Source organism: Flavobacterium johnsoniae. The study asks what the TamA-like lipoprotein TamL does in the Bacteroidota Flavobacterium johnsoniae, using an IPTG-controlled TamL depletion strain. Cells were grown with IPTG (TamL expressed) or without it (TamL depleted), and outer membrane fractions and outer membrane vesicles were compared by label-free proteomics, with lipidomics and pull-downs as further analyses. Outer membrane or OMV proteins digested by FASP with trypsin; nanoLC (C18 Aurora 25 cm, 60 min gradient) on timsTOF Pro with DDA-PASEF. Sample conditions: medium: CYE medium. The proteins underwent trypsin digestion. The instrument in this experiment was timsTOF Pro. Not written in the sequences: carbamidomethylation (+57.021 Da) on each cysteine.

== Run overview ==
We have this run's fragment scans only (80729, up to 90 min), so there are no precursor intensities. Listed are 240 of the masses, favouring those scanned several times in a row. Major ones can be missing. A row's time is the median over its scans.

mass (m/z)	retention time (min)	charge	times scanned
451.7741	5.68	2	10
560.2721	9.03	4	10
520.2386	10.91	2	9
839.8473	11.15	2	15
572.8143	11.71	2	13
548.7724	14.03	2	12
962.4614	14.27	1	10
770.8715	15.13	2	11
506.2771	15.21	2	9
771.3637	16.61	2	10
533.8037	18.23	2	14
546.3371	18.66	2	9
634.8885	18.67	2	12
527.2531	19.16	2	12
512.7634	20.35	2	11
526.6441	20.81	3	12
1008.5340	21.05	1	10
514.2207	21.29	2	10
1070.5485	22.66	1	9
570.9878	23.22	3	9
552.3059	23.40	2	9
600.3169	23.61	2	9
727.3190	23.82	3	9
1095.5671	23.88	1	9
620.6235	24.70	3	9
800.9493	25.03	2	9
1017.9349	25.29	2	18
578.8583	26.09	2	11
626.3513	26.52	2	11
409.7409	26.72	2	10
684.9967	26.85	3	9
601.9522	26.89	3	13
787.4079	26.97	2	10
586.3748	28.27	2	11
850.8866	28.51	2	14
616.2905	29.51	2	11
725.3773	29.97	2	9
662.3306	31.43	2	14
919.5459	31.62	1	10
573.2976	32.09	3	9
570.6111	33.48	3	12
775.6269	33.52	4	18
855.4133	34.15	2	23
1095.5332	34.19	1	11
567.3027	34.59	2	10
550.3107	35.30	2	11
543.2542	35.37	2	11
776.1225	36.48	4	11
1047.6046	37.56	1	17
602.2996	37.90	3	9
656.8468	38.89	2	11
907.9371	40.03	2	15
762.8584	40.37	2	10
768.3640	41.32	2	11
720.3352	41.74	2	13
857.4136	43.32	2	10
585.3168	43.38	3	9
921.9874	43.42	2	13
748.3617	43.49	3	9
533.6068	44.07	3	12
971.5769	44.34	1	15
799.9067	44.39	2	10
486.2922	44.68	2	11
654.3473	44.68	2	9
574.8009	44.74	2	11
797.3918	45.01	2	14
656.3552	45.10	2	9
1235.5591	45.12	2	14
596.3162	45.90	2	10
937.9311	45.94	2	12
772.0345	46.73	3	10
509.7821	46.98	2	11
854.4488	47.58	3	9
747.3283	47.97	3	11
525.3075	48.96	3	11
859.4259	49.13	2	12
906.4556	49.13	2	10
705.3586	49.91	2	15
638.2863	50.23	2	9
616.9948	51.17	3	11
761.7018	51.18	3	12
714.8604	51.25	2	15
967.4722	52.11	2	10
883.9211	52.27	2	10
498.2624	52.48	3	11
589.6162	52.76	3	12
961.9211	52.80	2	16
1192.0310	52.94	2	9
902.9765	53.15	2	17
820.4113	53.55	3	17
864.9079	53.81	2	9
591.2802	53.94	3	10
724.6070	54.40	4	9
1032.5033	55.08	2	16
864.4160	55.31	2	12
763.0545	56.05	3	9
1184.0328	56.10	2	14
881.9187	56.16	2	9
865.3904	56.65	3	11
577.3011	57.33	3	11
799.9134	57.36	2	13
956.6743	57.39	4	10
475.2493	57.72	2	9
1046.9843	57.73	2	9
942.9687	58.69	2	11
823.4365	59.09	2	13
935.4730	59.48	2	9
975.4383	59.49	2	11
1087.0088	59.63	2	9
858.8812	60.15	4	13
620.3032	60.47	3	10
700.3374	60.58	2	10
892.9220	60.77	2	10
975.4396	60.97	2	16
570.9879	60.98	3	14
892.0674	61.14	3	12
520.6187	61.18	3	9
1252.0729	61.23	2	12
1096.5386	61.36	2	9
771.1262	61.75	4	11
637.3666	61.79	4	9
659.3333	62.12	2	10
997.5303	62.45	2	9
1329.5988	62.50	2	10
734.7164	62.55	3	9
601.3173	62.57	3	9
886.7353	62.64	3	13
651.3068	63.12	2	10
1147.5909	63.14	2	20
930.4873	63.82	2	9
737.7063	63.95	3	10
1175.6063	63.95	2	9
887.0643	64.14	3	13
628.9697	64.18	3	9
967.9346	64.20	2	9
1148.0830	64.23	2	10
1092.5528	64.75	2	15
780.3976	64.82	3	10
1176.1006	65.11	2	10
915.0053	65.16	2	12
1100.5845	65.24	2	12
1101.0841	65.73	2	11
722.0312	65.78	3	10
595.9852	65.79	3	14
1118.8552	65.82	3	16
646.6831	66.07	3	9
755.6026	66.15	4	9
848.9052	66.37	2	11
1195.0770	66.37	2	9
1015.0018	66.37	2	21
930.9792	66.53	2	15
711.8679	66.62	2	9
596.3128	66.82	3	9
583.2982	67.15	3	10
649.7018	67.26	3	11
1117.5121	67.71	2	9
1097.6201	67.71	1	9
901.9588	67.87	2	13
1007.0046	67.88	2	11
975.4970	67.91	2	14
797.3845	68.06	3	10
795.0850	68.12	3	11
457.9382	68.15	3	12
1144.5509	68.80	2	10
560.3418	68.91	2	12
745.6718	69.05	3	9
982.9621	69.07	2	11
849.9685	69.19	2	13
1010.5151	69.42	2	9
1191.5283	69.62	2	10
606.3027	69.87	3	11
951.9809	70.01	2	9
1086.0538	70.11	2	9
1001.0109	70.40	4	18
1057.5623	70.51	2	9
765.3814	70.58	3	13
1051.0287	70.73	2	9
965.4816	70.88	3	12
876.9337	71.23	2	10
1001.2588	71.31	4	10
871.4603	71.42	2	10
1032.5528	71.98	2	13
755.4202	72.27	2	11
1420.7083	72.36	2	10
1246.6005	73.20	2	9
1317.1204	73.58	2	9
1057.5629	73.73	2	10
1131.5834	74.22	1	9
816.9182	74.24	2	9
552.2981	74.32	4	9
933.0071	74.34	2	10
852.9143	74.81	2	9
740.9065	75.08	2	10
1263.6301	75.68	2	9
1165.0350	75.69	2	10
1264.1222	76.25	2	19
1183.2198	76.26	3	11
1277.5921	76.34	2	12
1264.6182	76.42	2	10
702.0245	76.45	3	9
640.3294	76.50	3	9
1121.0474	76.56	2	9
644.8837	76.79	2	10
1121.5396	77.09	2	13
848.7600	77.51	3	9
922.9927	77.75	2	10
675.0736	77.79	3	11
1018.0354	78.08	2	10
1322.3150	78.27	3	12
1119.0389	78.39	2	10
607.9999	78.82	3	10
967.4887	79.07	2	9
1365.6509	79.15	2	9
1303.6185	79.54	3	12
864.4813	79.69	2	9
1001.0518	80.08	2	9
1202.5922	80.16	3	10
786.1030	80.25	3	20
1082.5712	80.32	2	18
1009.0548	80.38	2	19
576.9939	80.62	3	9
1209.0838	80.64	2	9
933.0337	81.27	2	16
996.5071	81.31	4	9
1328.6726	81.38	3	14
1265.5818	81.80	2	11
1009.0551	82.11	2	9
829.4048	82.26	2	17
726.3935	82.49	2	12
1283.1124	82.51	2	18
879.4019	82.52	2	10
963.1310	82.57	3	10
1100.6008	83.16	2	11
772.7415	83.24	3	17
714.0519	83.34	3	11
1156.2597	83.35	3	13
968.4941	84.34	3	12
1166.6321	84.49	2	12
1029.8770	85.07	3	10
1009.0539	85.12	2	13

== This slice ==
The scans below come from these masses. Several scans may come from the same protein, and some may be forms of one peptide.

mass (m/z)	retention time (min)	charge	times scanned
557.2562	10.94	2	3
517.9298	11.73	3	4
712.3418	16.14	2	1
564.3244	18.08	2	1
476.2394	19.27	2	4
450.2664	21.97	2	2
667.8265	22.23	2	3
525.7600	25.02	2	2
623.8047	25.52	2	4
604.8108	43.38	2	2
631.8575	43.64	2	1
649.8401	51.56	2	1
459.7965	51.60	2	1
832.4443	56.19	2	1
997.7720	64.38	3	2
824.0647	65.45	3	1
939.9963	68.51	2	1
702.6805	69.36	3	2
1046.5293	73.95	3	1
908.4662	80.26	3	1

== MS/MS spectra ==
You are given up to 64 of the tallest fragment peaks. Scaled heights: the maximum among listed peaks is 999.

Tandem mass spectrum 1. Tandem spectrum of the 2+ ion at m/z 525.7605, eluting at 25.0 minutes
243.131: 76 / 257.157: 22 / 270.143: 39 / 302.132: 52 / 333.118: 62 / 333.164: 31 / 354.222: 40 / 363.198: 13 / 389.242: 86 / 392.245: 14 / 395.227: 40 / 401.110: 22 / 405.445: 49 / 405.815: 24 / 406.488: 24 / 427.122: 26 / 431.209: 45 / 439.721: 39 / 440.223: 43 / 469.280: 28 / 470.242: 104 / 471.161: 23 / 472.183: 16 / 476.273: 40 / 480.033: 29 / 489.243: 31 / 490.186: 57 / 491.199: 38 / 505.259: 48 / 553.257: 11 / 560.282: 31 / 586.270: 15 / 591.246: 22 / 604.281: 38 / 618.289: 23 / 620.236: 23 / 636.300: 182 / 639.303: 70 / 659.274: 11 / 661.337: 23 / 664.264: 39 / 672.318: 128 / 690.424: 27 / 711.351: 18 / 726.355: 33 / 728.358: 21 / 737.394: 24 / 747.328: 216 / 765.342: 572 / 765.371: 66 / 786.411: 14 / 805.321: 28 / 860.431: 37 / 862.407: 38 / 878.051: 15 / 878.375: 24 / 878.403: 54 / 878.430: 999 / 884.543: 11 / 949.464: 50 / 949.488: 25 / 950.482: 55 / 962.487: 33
Matches:
#1 TALECSLEK (confidence 98%)
Labelled peaks:
y3	389.242
y7-NH3²⁺	431.209
y7²⁺	439.721
y7²⁺ iso1	440.223
y4	476.273
y5-H2O	618.289
y5	636.300
y6-H2O	747.328
y6	765.342
y7-H2O	860.431
y7	878.430
y8	949.464

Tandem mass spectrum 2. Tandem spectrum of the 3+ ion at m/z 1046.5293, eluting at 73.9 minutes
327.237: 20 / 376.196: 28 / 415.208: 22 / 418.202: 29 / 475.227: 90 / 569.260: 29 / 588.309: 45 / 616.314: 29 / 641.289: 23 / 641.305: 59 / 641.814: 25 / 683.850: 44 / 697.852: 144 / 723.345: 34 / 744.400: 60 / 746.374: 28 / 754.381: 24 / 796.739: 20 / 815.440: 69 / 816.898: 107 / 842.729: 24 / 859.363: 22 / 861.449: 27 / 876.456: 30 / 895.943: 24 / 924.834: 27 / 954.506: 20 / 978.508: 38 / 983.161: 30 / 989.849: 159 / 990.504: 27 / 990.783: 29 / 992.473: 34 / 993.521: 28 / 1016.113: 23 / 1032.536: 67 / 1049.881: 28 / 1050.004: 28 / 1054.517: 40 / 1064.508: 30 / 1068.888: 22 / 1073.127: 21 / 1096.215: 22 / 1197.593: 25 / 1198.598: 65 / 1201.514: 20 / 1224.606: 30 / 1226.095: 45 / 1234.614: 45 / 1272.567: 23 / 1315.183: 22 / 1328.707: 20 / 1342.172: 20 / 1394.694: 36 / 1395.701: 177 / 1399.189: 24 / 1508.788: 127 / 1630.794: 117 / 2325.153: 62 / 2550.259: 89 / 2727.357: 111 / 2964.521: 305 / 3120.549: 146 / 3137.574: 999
Matches:
#1 NLLNKDYYEQLLPAGGNAGQYAGVLGDQR (confidence 99%)
Labelled peaks:
y3	418.202
y4	475.227
y5	588.309
b10²⁺	641.305
b11²⁺	697.852
y15-NH3²⁺	723.345
y7	744.400
b12²⁺	754.381
y8	815.440
b7	861.449
y9	978.508
b22²⁺	1197.593
b23²⁺	1226.095
y12	1234.614
y25²⁺	1342.172
b11	1394.694
y26²⁺	1399.189
y17	1630.794
b24	2550.259
p	3137.574

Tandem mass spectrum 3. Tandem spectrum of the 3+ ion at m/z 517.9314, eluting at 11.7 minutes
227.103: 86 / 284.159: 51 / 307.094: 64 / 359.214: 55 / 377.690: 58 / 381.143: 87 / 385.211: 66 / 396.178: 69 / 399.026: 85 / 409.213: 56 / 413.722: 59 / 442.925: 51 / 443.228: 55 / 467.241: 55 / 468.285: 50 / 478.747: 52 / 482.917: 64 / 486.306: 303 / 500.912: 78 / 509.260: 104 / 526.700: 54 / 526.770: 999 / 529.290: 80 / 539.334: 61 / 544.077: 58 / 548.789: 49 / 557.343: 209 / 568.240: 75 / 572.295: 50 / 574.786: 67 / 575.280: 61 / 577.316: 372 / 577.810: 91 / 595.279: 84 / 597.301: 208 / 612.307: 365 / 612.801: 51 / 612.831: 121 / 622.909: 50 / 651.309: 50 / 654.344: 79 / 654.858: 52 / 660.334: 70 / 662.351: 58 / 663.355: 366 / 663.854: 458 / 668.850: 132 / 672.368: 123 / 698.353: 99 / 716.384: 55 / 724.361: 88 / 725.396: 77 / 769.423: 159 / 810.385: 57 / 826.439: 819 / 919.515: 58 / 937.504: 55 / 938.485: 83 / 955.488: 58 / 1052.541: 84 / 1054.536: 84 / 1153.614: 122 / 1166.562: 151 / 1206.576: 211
Matches:
#1 SQIGNPEGPDAPNKK (confidence 99%)
Labelled peaks:
int. PE	227.103
y7²⁺	385.211
y8²⁺	413.722
y4	486.306
y10²⁺	526.770
y5	557.343
y11-H2O²⁺	574.786
y11-NH3²⁺	575.280
b6	597.301
y12²⁺	612.307
y13-NH3²⁺	660.334
y13²⁺	668.850
y6	672.368
y14-NH3²⁺	724.361
y7	769.423
y8	826.439
y9	955.488
y10	1052.541
y12-NH3	1206.576

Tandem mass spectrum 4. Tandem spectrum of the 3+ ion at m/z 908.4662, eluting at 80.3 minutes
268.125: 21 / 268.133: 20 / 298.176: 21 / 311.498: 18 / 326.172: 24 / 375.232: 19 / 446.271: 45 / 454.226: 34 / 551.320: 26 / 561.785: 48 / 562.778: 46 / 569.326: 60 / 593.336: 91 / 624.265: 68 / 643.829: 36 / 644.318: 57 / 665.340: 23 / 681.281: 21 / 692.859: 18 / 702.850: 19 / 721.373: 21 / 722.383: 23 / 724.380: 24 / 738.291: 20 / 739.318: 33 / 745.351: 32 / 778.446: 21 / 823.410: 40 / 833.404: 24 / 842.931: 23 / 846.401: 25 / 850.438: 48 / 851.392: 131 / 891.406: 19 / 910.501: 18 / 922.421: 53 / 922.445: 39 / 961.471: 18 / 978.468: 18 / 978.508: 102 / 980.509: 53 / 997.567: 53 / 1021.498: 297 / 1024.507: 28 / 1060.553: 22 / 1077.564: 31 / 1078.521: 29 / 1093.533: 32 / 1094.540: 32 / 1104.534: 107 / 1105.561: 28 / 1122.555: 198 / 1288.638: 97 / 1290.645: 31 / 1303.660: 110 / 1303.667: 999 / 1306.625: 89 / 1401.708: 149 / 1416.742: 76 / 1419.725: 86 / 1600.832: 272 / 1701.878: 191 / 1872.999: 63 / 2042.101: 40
Matches: no confident match
Several fragments fit a peptide of similar m/z: YITDMGGIAVTPSIPEVQQEFASLR (3+), giving y4 446.271, b5 624.265, y6 722.383, y7 850.438, b8 851.392, b10 1021.498, y9 1077.564, b11 1122.555, y11 1303.667, y12 1416.742, b14 1419.725, y14 1600.832, y15 1701.878, y19 2042.101

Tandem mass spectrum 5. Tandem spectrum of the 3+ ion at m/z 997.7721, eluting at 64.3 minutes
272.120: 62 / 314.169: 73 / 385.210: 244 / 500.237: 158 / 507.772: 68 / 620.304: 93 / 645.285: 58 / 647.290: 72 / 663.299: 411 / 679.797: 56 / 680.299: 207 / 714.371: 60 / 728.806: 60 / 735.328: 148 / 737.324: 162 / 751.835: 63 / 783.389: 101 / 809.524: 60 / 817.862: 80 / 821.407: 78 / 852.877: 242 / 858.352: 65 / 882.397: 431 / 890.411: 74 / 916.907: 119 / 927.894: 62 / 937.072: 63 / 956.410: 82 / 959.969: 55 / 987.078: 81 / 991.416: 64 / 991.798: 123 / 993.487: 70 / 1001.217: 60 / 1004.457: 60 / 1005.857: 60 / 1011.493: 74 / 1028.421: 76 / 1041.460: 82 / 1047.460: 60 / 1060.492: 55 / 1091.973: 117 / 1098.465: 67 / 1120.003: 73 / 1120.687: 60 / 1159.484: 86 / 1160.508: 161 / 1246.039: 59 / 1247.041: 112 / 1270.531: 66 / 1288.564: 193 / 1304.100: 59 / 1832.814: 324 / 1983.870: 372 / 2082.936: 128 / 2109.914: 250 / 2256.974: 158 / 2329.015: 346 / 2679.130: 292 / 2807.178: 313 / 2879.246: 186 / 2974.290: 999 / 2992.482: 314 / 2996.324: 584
Matches:
#1 LAEADYFSLEHNENAQNYFDNSASGGK (confidence 99%)
Labelled peaks:
b3	314.169
b4	385.210
b5	500.237
y7	620.304
b6-H2O	645.285
b6	663.299
y13²⁺	679.797
y8	735.328
b13-NH3²⁺	751.835
b15²⁺	852.877
y16²⁺	858.352
y9	882.397
b16²⁺	916.907
y18²⁺	991.416
y10-NH3	1028.421
b19-H2O²⁺	1120.003
y11	1159.484
y12-NH3	1270.531
b16	1832.814
b18	2109.914
b19	2256.974
y21	2329.015
y25	2807.178

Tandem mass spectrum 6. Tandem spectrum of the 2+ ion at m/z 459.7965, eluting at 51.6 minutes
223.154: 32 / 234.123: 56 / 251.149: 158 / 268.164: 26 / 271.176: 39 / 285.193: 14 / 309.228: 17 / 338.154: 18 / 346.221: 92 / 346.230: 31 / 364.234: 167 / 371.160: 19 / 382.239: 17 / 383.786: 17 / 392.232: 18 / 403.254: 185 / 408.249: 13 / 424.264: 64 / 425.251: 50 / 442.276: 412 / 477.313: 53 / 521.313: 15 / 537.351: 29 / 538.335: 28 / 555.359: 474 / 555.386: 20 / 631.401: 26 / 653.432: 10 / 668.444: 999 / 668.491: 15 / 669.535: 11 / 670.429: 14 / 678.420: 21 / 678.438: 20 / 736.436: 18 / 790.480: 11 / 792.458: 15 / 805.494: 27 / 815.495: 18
Matches:
#1 LHILPGLR (confidence 99%)
Labelled peaks:
a2	223.154
b2	251.149
int. LPG	268.164
y2-NH3	271.176
b3-H2O	346.221
b3	364.234
y7²⁺	403.254
y4-H2O	424.264
y4-NH3	425.251
y4	442.276
b4	477.313
y5-NH3	538.335
y5	555.359
y6	668.444
y7	805.494

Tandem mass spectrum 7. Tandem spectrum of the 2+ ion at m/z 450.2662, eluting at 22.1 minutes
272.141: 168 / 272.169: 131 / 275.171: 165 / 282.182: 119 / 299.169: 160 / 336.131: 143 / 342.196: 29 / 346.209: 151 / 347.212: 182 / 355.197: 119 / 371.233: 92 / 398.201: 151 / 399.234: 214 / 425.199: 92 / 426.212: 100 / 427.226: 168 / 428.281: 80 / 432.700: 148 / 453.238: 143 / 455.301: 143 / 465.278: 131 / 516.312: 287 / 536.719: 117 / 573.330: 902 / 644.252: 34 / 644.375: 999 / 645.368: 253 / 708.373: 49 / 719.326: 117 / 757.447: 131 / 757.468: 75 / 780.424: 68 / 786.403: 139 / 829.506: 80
Matches:
#1 AAIAGGIAGAK (confidence 99%)
Labelled peaks:
y3	275.171
int. IAGG	299.169
y4	346.209
y6	516.312
y7	573.330
y8	644.375
y9	757.447

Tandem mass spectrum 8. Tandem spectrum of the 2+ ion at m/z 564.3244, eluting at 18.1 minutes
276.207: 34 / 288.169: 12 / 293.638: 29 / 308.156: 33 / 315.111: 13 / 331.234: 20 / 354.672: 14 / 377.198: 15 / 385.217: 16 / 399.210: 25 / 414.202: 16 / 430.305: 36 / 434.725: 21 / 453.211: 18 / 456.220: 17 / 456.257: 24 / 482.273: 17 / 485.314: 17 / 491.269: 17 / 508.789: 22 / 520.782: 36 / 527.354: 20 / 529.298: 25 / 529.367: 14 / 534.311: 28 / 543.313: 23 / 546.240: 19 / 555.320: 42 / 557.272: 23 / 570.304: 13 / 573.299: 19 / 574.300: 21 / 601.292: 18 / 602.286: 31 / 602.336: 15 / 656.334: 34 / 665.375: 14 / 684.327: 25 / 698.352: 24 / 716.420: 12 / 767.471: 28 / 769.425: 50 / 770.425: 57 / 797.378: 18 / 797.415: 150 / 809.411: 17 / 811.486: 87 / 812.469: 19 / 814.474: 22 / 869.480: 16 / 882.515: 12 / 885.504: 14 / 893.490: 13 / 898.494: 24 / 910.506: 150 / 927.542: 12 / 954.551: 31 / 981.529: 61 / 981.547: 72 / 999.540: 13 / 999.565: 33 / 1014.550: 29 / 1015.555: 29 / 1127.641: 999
Matches:
#1 ISDREPVLAK (confidence 99%)
Labelled peaks:
y3	331.234
b7²⁺	399.210
y4	430.305
b9-H2O²⁺	482.273
b9²⁺	491.269
y5	527.354
p-H2O²⁺	555.320
a5	573.299
b5	601.292
b6	698.352
b7	797.415
b8-NH3	893.490
b8	910.506
y8	927.542
b9	981.529
y9	1014.550
y9 iso1	1015.555
p	1127.641

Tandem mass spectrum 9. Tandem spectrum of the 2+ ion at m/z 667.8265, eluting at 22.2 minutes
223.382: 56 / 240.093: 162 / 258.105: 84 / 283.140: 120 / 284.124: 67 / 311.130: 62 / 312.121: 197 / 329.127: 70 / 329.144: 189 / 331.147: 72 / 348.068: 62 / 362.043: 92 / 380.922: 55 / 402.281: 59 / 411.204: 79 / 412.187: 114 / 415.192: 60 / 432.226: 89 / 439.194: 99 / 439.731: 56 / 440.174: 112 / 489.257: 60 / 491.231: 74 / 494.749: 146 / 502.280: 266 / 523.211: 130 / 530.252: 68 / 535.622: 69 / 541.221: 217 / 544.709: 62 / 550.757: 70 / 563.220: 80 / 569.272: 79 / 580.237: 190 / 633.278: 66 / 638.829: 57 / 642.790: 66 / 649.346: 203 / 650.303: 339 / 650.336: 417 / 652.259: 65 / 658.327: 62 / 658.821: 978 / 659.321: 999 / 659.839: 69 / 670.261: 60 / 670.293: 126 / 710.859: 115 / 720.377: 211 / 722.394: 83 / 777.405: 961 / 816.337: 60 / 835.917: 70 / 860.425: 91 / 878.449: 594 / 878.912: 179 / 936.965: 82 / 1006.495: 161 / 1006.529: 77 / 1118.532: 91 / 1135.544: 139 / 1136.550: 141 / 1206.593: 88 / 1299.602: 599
Matches:
#1 QAEQTGAFNVNR (confidence 99%)
Labelled peaks:
b3-H2O	311.130
b3-NH3	312.121
b3	329.144
int. AFNV	432.226
b4-H2O	439.194
y8²⁺	439.731
b4-NH3	440.174
y9-H2O²⁺	494.749
y4	502.280
b5-NH3	541.221
y5	649.346
p-H2O²⁺	658.821
p-NH3²⁺	659.321
y6	720.377
y7	777.405
b8-NH3	816.337
y8-H2O	860.425
y8	878.449
y9	1006.495
y10-NH3	1118.532
y10	1135.544
y10 iso1	1136.550
y11	1206.593

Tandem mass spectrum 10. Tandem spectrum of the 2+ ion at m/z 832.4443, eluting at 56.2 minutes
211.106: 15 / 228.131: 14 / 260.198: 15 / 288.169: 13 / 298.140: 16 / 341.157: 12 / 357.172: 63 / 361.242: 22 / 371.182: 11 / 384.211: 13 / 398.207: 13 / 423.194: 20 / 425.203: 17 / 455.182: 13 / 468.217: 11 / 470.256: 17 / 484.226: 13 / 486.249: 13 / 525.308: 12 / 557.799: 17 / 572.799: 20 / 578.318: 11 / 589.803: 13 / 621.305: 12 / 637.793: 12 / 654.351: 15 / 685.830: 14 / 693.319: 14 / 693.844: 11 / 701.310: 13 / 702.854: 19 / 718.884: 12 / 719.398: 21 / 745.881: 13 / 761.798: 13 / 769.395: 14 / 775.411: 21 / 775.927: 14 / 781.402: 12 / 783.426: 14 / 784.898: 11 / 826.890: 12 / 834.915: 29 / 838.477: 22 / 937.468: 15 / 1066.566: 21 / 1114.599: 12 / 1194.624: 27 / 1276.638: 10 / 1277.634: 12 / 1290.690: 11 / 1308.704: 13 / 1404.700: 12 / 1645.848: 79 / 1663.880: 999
Matches:
#1 NLELQNNKWYTIK (confidence 99%)
Labelled peaks:
b2-NH3	211.106
b2	228.131
y2	260.198
b3	357.172
y3	361.242
b4	470.256
y10²⁺	654.351
b11-H2O²⁺	693.844
b11²⁺	702.854
y11²⁺	718.884
y12²⁺	775.411
y6	838.477
b8-NH3	937.468
y8	1066.566
y9	1194.624
y10-NH3	1290.690
b11	1404.700
p	1663.880

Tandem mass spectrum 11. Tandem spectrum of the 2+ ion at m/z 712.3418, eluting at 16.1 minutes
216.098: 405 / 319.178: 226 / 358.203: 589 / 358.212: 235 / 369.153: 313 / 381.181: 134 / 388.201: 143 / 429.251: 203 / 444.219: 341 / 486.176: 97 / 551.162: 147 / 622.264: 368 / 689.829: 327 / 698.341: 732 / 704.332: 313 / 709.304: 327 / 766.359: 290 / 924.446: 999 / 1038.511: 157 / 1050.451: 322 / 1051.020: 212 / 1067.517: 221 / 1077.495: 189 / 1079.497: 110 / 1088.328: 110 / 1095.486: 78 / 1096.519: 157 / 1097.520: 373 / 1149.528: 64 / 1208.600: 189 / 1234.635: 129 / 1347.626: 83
Against scan 3, this peptide measures about 128.10 Da lighter. Shifted by that mass: that scan's y4 to 358.212 (y3 here), y5 to 429.251 (y4 here), y8 to 698.341 (y7 here), y10 to 924.446 (y9 here).
Matches:
#1 SQIGNPEGPDAPNK (confidence 90%)
Labelled peaks:
b2	216.098
y3	358.212
int. PEGP	381.181
y4	429.251
y7	698.341
b7-NH3	709.304
y9	924.446
y11-H2O	1077.495
y11	1095.486
y12	1208.600

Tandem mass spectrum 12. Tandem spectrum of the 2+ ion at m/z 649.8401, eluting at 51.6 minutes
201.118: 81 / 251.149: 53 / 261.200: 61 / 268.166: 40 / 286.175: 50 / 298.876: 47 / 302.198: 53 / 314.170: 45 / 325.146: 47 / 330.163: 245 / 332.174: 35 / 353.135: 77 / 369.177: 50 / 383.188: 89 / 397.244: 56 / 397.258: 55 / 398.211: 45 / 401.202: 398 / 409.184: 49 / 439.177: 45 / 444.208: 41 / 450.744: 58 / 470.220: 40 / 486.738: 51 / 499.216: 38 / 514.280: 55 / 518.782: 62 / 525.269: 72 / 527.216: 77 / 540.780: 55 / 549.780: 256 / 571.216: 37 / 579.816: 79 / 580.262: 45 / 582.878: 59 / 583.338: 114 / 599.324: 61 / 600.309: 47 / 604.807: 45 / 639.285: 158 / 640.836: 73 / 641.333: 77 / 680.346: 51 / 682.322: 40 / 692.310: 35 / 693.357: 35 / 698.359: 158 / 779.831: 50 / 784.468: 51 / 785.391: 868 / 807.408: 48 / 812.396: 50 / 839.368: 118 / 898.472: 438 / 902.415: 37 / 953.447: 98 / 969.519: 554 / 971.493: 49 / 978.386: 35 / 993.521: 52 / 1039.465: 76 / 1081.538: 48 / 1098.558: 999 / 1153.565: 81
Matches:
#1 TVEAISDWHIK (confidence 99%)
Labelled peaks:
int. HI	251.149
int. EAI	314.170
b3	330.163
b4-H2O	383.188
y3	397.258
b4	401.202
b5	514.280
y9-H2O²⁺	540.780
y9²⁺	549.780
y4	583.338
y10²⁺	599.324
p-H2O²⁺	640.836
p-NH3²⁺	641.333
y5-H2O	680.346
y5	698.359
y6	785.391
y7	898.472
b8	902.415
y8	969.519
b9	1039.465
y9-NH3	1081.538
y9	1098.558

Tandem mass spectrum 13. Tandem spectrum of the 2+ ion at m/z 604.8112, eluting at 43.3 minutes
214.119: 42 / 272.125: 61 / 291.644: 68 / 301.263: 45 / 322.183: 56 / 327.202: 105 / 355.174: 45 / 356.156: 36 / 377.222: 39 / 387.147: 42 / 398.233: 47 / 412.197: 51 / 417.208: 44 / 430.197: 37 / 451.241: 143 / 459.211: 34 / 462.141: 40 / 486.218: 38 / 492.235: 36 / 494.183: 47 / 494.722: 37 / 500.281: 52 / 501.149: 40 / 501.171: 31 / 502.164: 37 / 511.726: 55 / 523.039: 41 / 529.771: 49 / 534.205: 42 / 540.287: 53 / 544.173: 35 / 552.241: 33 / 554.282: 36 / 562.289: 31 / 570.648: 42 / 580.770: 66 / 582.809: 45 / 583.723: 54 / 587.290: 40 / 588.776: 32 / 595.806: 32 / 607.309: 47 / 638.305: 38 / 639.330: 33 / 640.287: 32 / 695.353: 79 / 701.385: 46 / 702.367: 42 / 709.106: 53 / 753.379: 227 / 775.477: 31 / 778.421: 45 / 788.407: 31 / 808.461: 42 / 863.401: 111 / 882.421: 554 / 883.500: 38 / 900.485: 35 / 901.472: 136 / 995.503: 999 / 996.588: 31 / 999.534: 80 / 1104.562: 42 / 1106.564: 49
Matches:
#1 NVLENEYSLK (confidence 90%)
Labelled peaks:
b2	214.119
b3	327.202
int. LENE	486.218
p-H2O²⁺	595.806
y5	639.330
y6	753.379
y7	882.421
y8	995.503

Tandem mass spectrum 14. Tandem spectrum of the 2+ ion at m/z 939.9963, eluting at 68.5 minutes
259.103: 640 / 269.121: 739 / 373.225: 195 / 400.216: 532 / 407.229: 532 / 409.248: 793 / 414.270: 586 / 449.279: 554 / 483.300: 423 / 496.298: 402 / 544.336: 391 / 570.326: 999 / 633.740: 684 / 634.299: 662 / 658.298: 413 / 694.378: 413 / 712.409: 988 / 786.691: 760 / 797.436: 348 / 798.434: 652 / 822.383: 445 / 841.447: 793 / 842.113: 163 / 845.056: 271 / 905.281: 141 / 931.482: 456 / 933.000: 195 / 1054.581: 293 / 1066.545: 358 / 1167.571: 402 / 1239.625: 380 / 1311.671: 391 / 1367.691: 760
Matches:
#1 AQSLLGAAN(+0.98)GTVTGDLVYK (confidence 30%)
#2 none of these (confidence 70%)
Labelled peaks:
b3-H2O	269.121
b4	400.216
y3	409.248
b6	570.326
y6	694.378
b8	712.409
p-NH3²⁺	931.482
b12-H2O	1066.545
y11	1167.571

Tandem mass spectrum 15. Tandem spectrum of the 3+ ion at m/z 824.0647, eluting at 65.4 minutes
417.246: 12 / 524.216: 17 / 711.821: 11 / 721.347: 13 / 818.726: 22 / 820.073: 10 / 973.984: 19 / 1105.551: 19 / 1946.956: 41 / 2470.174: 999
Matches:
#1 NTGHNPVDFVFHGGSGSTLEEIR (confidence 60%)
#2 none of these (confidence 40%)
Labelled peaks:
y3	417.246
b5	524.216
b13²⁺	711.821
y18²⁺	973.984
y11	1105.551
y18	1946.956
p	2470.174

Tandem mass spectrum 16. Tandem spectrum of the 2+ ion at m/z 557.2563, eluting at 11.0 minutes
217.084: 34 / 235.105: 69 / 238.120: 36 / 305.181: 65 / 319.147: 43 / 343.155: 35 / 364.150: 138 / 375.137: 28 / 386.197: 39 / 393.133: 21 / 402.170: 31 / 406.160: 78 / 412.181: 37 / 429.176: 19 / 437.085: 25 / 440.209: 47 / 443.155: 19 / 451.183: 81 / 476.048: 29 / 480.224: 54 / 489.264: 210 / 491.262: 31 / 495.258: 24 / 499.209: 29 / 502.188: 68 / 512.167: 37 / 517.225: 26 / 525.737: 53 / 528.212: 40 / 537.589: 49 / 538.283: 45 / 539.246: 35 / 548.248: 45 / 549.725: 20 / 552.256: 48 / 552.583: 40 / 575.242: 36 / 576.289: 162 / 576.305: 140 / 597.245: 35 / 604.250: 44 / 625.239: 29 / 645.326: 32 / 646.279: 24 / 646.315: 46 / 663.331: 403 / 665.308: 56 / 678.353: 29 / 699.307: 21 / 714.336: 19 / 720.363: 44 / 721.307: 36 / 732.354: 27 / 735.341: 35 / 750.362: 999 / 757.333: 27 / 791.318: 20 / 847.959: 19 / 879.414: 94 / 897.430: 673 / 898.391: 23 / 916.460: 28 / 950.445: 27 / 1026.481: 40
Matches:
#1 SEFSSSPSASK (confidence 99%)
Labelled peaks:
b2	217.084
y3	305.181
b3	364.150
y9-H2O²⁺	440.209
b4	451.183
y5	489.264
p-H2O²⁺	548.248
y6	576.305
b6	625.239
y7-H2O	645.326
y7-NH3	646.315
y7	663.331
y8-H2O	732.354
y8	750.362
b8-H2O	791.318
y9-H2O	879.414
y9	897.430
y10	1026.481

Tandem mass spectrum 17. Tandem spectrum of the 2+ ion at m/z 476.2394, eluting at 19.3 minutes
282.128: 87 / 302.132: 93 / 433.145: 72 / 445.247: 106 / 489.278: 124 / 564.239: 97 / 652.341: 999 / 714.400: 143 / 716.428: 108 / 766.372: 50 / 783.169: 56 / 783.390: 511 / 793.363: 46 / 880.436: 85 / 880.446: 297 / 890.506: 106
Matches:
#1 APMYTVNR (confidence 99%)
Labelled peaks:
b3-H2O	282.128
y4	489.278
y5	652.341
y6	783.390
y7	880.436

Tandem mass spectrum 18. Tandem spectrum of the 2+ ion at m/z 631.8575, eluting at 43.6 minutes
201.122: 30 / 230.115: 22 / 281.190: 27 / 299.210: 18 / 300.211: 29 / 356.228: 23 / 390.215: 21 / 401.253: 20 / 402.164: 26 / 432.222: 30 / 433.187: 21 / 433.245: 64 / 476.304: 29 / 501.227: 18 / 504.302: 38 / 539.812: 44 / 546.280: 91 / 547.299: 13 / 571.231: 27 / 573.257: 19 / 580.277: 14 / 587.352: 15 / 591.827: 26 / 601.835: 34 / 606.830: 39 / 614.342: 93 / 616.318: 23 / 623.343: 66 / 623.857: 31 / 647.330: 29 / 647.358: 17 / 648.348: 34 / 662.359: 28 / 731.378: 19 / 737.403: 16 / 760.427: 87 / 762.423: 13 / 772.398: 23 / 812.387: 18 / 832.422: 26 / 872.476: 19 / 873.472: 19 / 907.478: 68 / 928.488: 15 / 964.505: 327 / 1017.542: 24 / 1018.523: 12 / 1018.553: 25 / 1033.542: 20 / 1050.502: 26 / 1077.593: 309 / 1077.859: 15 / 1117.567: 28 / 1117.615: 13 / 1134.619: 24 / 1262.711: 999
Matches:
#1 GKLGFLTNGEVK (confidence 99%)
Labelled peaks:
b3	299.210
b4	356.228
y5	546.280
p-NH3²⁺	623.343
y6	647.330
y7	760.427
y8	907.478
y9	964.505
b10	1017.542
b10 iso1	1018.553
y10	1077.593
p	1262.711

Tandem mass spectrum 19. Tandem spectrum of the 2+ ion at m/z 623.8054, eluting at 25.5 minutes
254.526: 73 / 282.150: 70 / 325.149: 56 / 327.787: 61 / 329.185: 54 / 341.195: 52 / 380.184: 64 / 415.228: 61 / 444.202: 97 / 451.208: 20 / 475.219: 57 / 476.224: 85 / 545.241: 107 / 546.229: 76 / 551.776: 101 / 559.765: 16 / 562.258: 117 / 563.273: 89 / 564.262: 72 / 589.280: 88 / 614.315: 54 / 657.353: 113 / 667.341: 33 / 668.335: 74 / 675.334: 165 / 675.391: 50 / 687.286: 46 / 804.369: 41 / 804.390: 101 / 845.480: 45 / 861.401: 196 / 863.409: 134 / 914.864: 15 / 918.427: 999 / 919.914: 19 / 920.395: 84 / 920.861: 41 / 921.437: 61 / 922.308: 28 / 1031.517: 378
Matches:
#1 AGSLGGELSDNAR (confidence 99%)
Labelled peaks:
b4	329.185
y9-NH3²⁺	451.208
y4	475.219
y5-NH3	545.241
y11²⁺	559.765
y5	562.258
b8-H2O	667.341
y6	675.334
y7	804.390
y8	861.401
y9	918.427
y10	1031.517

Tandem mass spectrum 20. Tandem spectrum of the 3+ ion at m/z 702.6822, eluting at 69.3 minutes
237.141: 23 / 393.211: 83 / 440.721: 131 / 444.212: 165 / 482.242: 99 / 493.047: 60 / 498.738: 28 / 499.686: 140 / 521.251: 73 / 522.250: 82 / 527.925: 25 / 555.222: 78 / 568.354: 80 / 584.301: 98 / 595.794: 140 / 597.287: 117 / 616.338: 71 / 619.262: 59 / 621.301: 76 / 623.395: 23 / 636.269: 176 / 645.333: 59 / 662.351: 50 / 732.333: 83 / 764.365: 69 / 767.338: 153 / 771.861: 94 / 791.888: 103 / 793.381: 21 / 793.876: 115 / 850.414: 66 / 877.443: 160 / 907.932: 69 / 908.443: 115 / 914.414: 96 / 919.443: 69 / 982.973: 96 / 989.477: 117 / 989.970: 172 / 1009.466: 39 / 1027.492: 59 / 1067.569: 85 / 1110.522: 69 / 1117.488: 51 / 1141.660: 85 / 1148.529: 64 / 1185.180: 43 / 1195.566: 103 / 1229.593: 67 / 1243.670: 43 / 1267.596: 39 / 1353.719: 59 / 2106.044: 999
Matches:
#1 KYTQMDFLTTIKDMQDK (confidence 99%)
Labelled peaks:
b3	393.211
y5	636.269
y6	764.365
b6	767.338
y13²⁺	793.381
b14-NH3²⁺	850.414
y7	877.443
y15²⁺	907.932
b7	914.414
y16²⁺	989.477
b8-H2O	1009.466
b8	1027.492
b9-H2O	1110.522
b10	1229.593

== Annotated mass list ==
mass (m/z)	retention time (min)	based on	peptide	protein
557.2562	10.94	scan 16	SEFSSSPSASK	Iron complex outermembrane recepter protein (A0A1M5UDH3)
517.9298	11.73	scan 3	SQIGNPEGPDAPNKK	Fructose-bisphosphate aldolase (A0A1M6QUP5)
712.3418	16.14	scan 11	SQIGNPEGPDAPNK	Fructose-bisphosphate aldolase (A0A1M6QUP5)
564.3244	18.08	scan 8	ISDREPVLAK	RagB/SusD domain protein (A5FBC2)
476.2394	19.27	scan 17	APMYTVNR	Hypothetical lipoprotein (A5F9X2)
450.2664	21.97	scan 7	AAIAGGIAGAK	Fructose-bisphosphate aldolase (A0A1M6QUP5)
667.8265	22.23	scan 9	QAEQTGAFNVNR	Iron complex outermembrane recepter protein (A0A1M5UDH3)
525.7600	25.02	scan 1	TALECSLEK	Hypothetical lipoprotein (A5FGL7)
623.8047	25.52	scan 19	AGSLGGELSDNAR	Iron complex outermembrane recepter protein (A0A1M5UDH3)
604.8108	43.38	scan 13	NVLENEYSLK	Vitamin K epoxide reductase domain-containing protein (A5FKE9)
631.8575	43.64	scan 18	GKLGFLTNGEVK	Hypothetical lipoprotein (A5FGL7)
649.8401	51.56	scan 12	TVEAISDWHIK	Vitamin K epoxide reductase domain-containing protein (A5FKE9)
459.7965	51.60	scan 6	LHILPGLR	Iron complex outermembrane recepter protein (A0A1M5UDH3)
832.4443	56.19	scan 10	NLELQNNKWYTIK	Hypothetical lipoprotein (A5FGL7)
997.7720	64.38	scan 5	LAEADYFSLEHNENAQNYFDNSASGGK	Hydrolase (A0A1J7BS94)
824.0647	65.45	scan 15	NTGHNPVDFVFHGGSGSTLEEIR (uncertain)	Fructose-bisphosphate aldolase (A0A1M6QUP5), if the peptide is right
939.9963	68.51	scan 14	AQSLLGAAN(+0.98)GTVTGDLVYK (only a guess)	RagB/SusD domain protein (A5FBC2), if the peptide is right
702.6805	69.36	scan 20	KYTQMDFLTTIKDMQDK	Tetratricopeptide repeat protein (A5FM68)
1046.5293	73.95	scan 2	NLLNKDYYEQLLPAGGNAGQYAGVLGDQR	Iron complex outermembrane recepter protein (A0A1M5UDH3)
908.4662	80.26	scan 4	unknown	-

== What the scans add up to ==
- Scans 1, 10 and 18: 3 peptides of Hypothetical lipoprotein (Fjoh_2621, A5FGL7). These scans cover residues 140-152, 168-176 and 183-194 of its 203 residues.
- Scans 2, 6, 9, 16 and 19: 5 peptides of Iron complex outermembrane recepter protein (SAMN05444388_113106, A0A1M5UDH3). These scans cover residues 131-142, 517-524, 740-752, 770-780 and 810-838 of its 848 residues.
- Scans 3, 7 and 11: 3 peptides of Fructose-bisphosphate aldolase (SAMN05444388_101478, A0A1M6QUP5). These scans cover residues 78-88 and 309-323 of its 355 residues. Scan 15 may belong here too.
- Scans 12 and 13: 2 peptides of Vitamin K epoxide reductase domain-containing protein (Fjoh_1294, A5FKE9). These scans cover residues 317-326 and 432-442 of its 482 residues.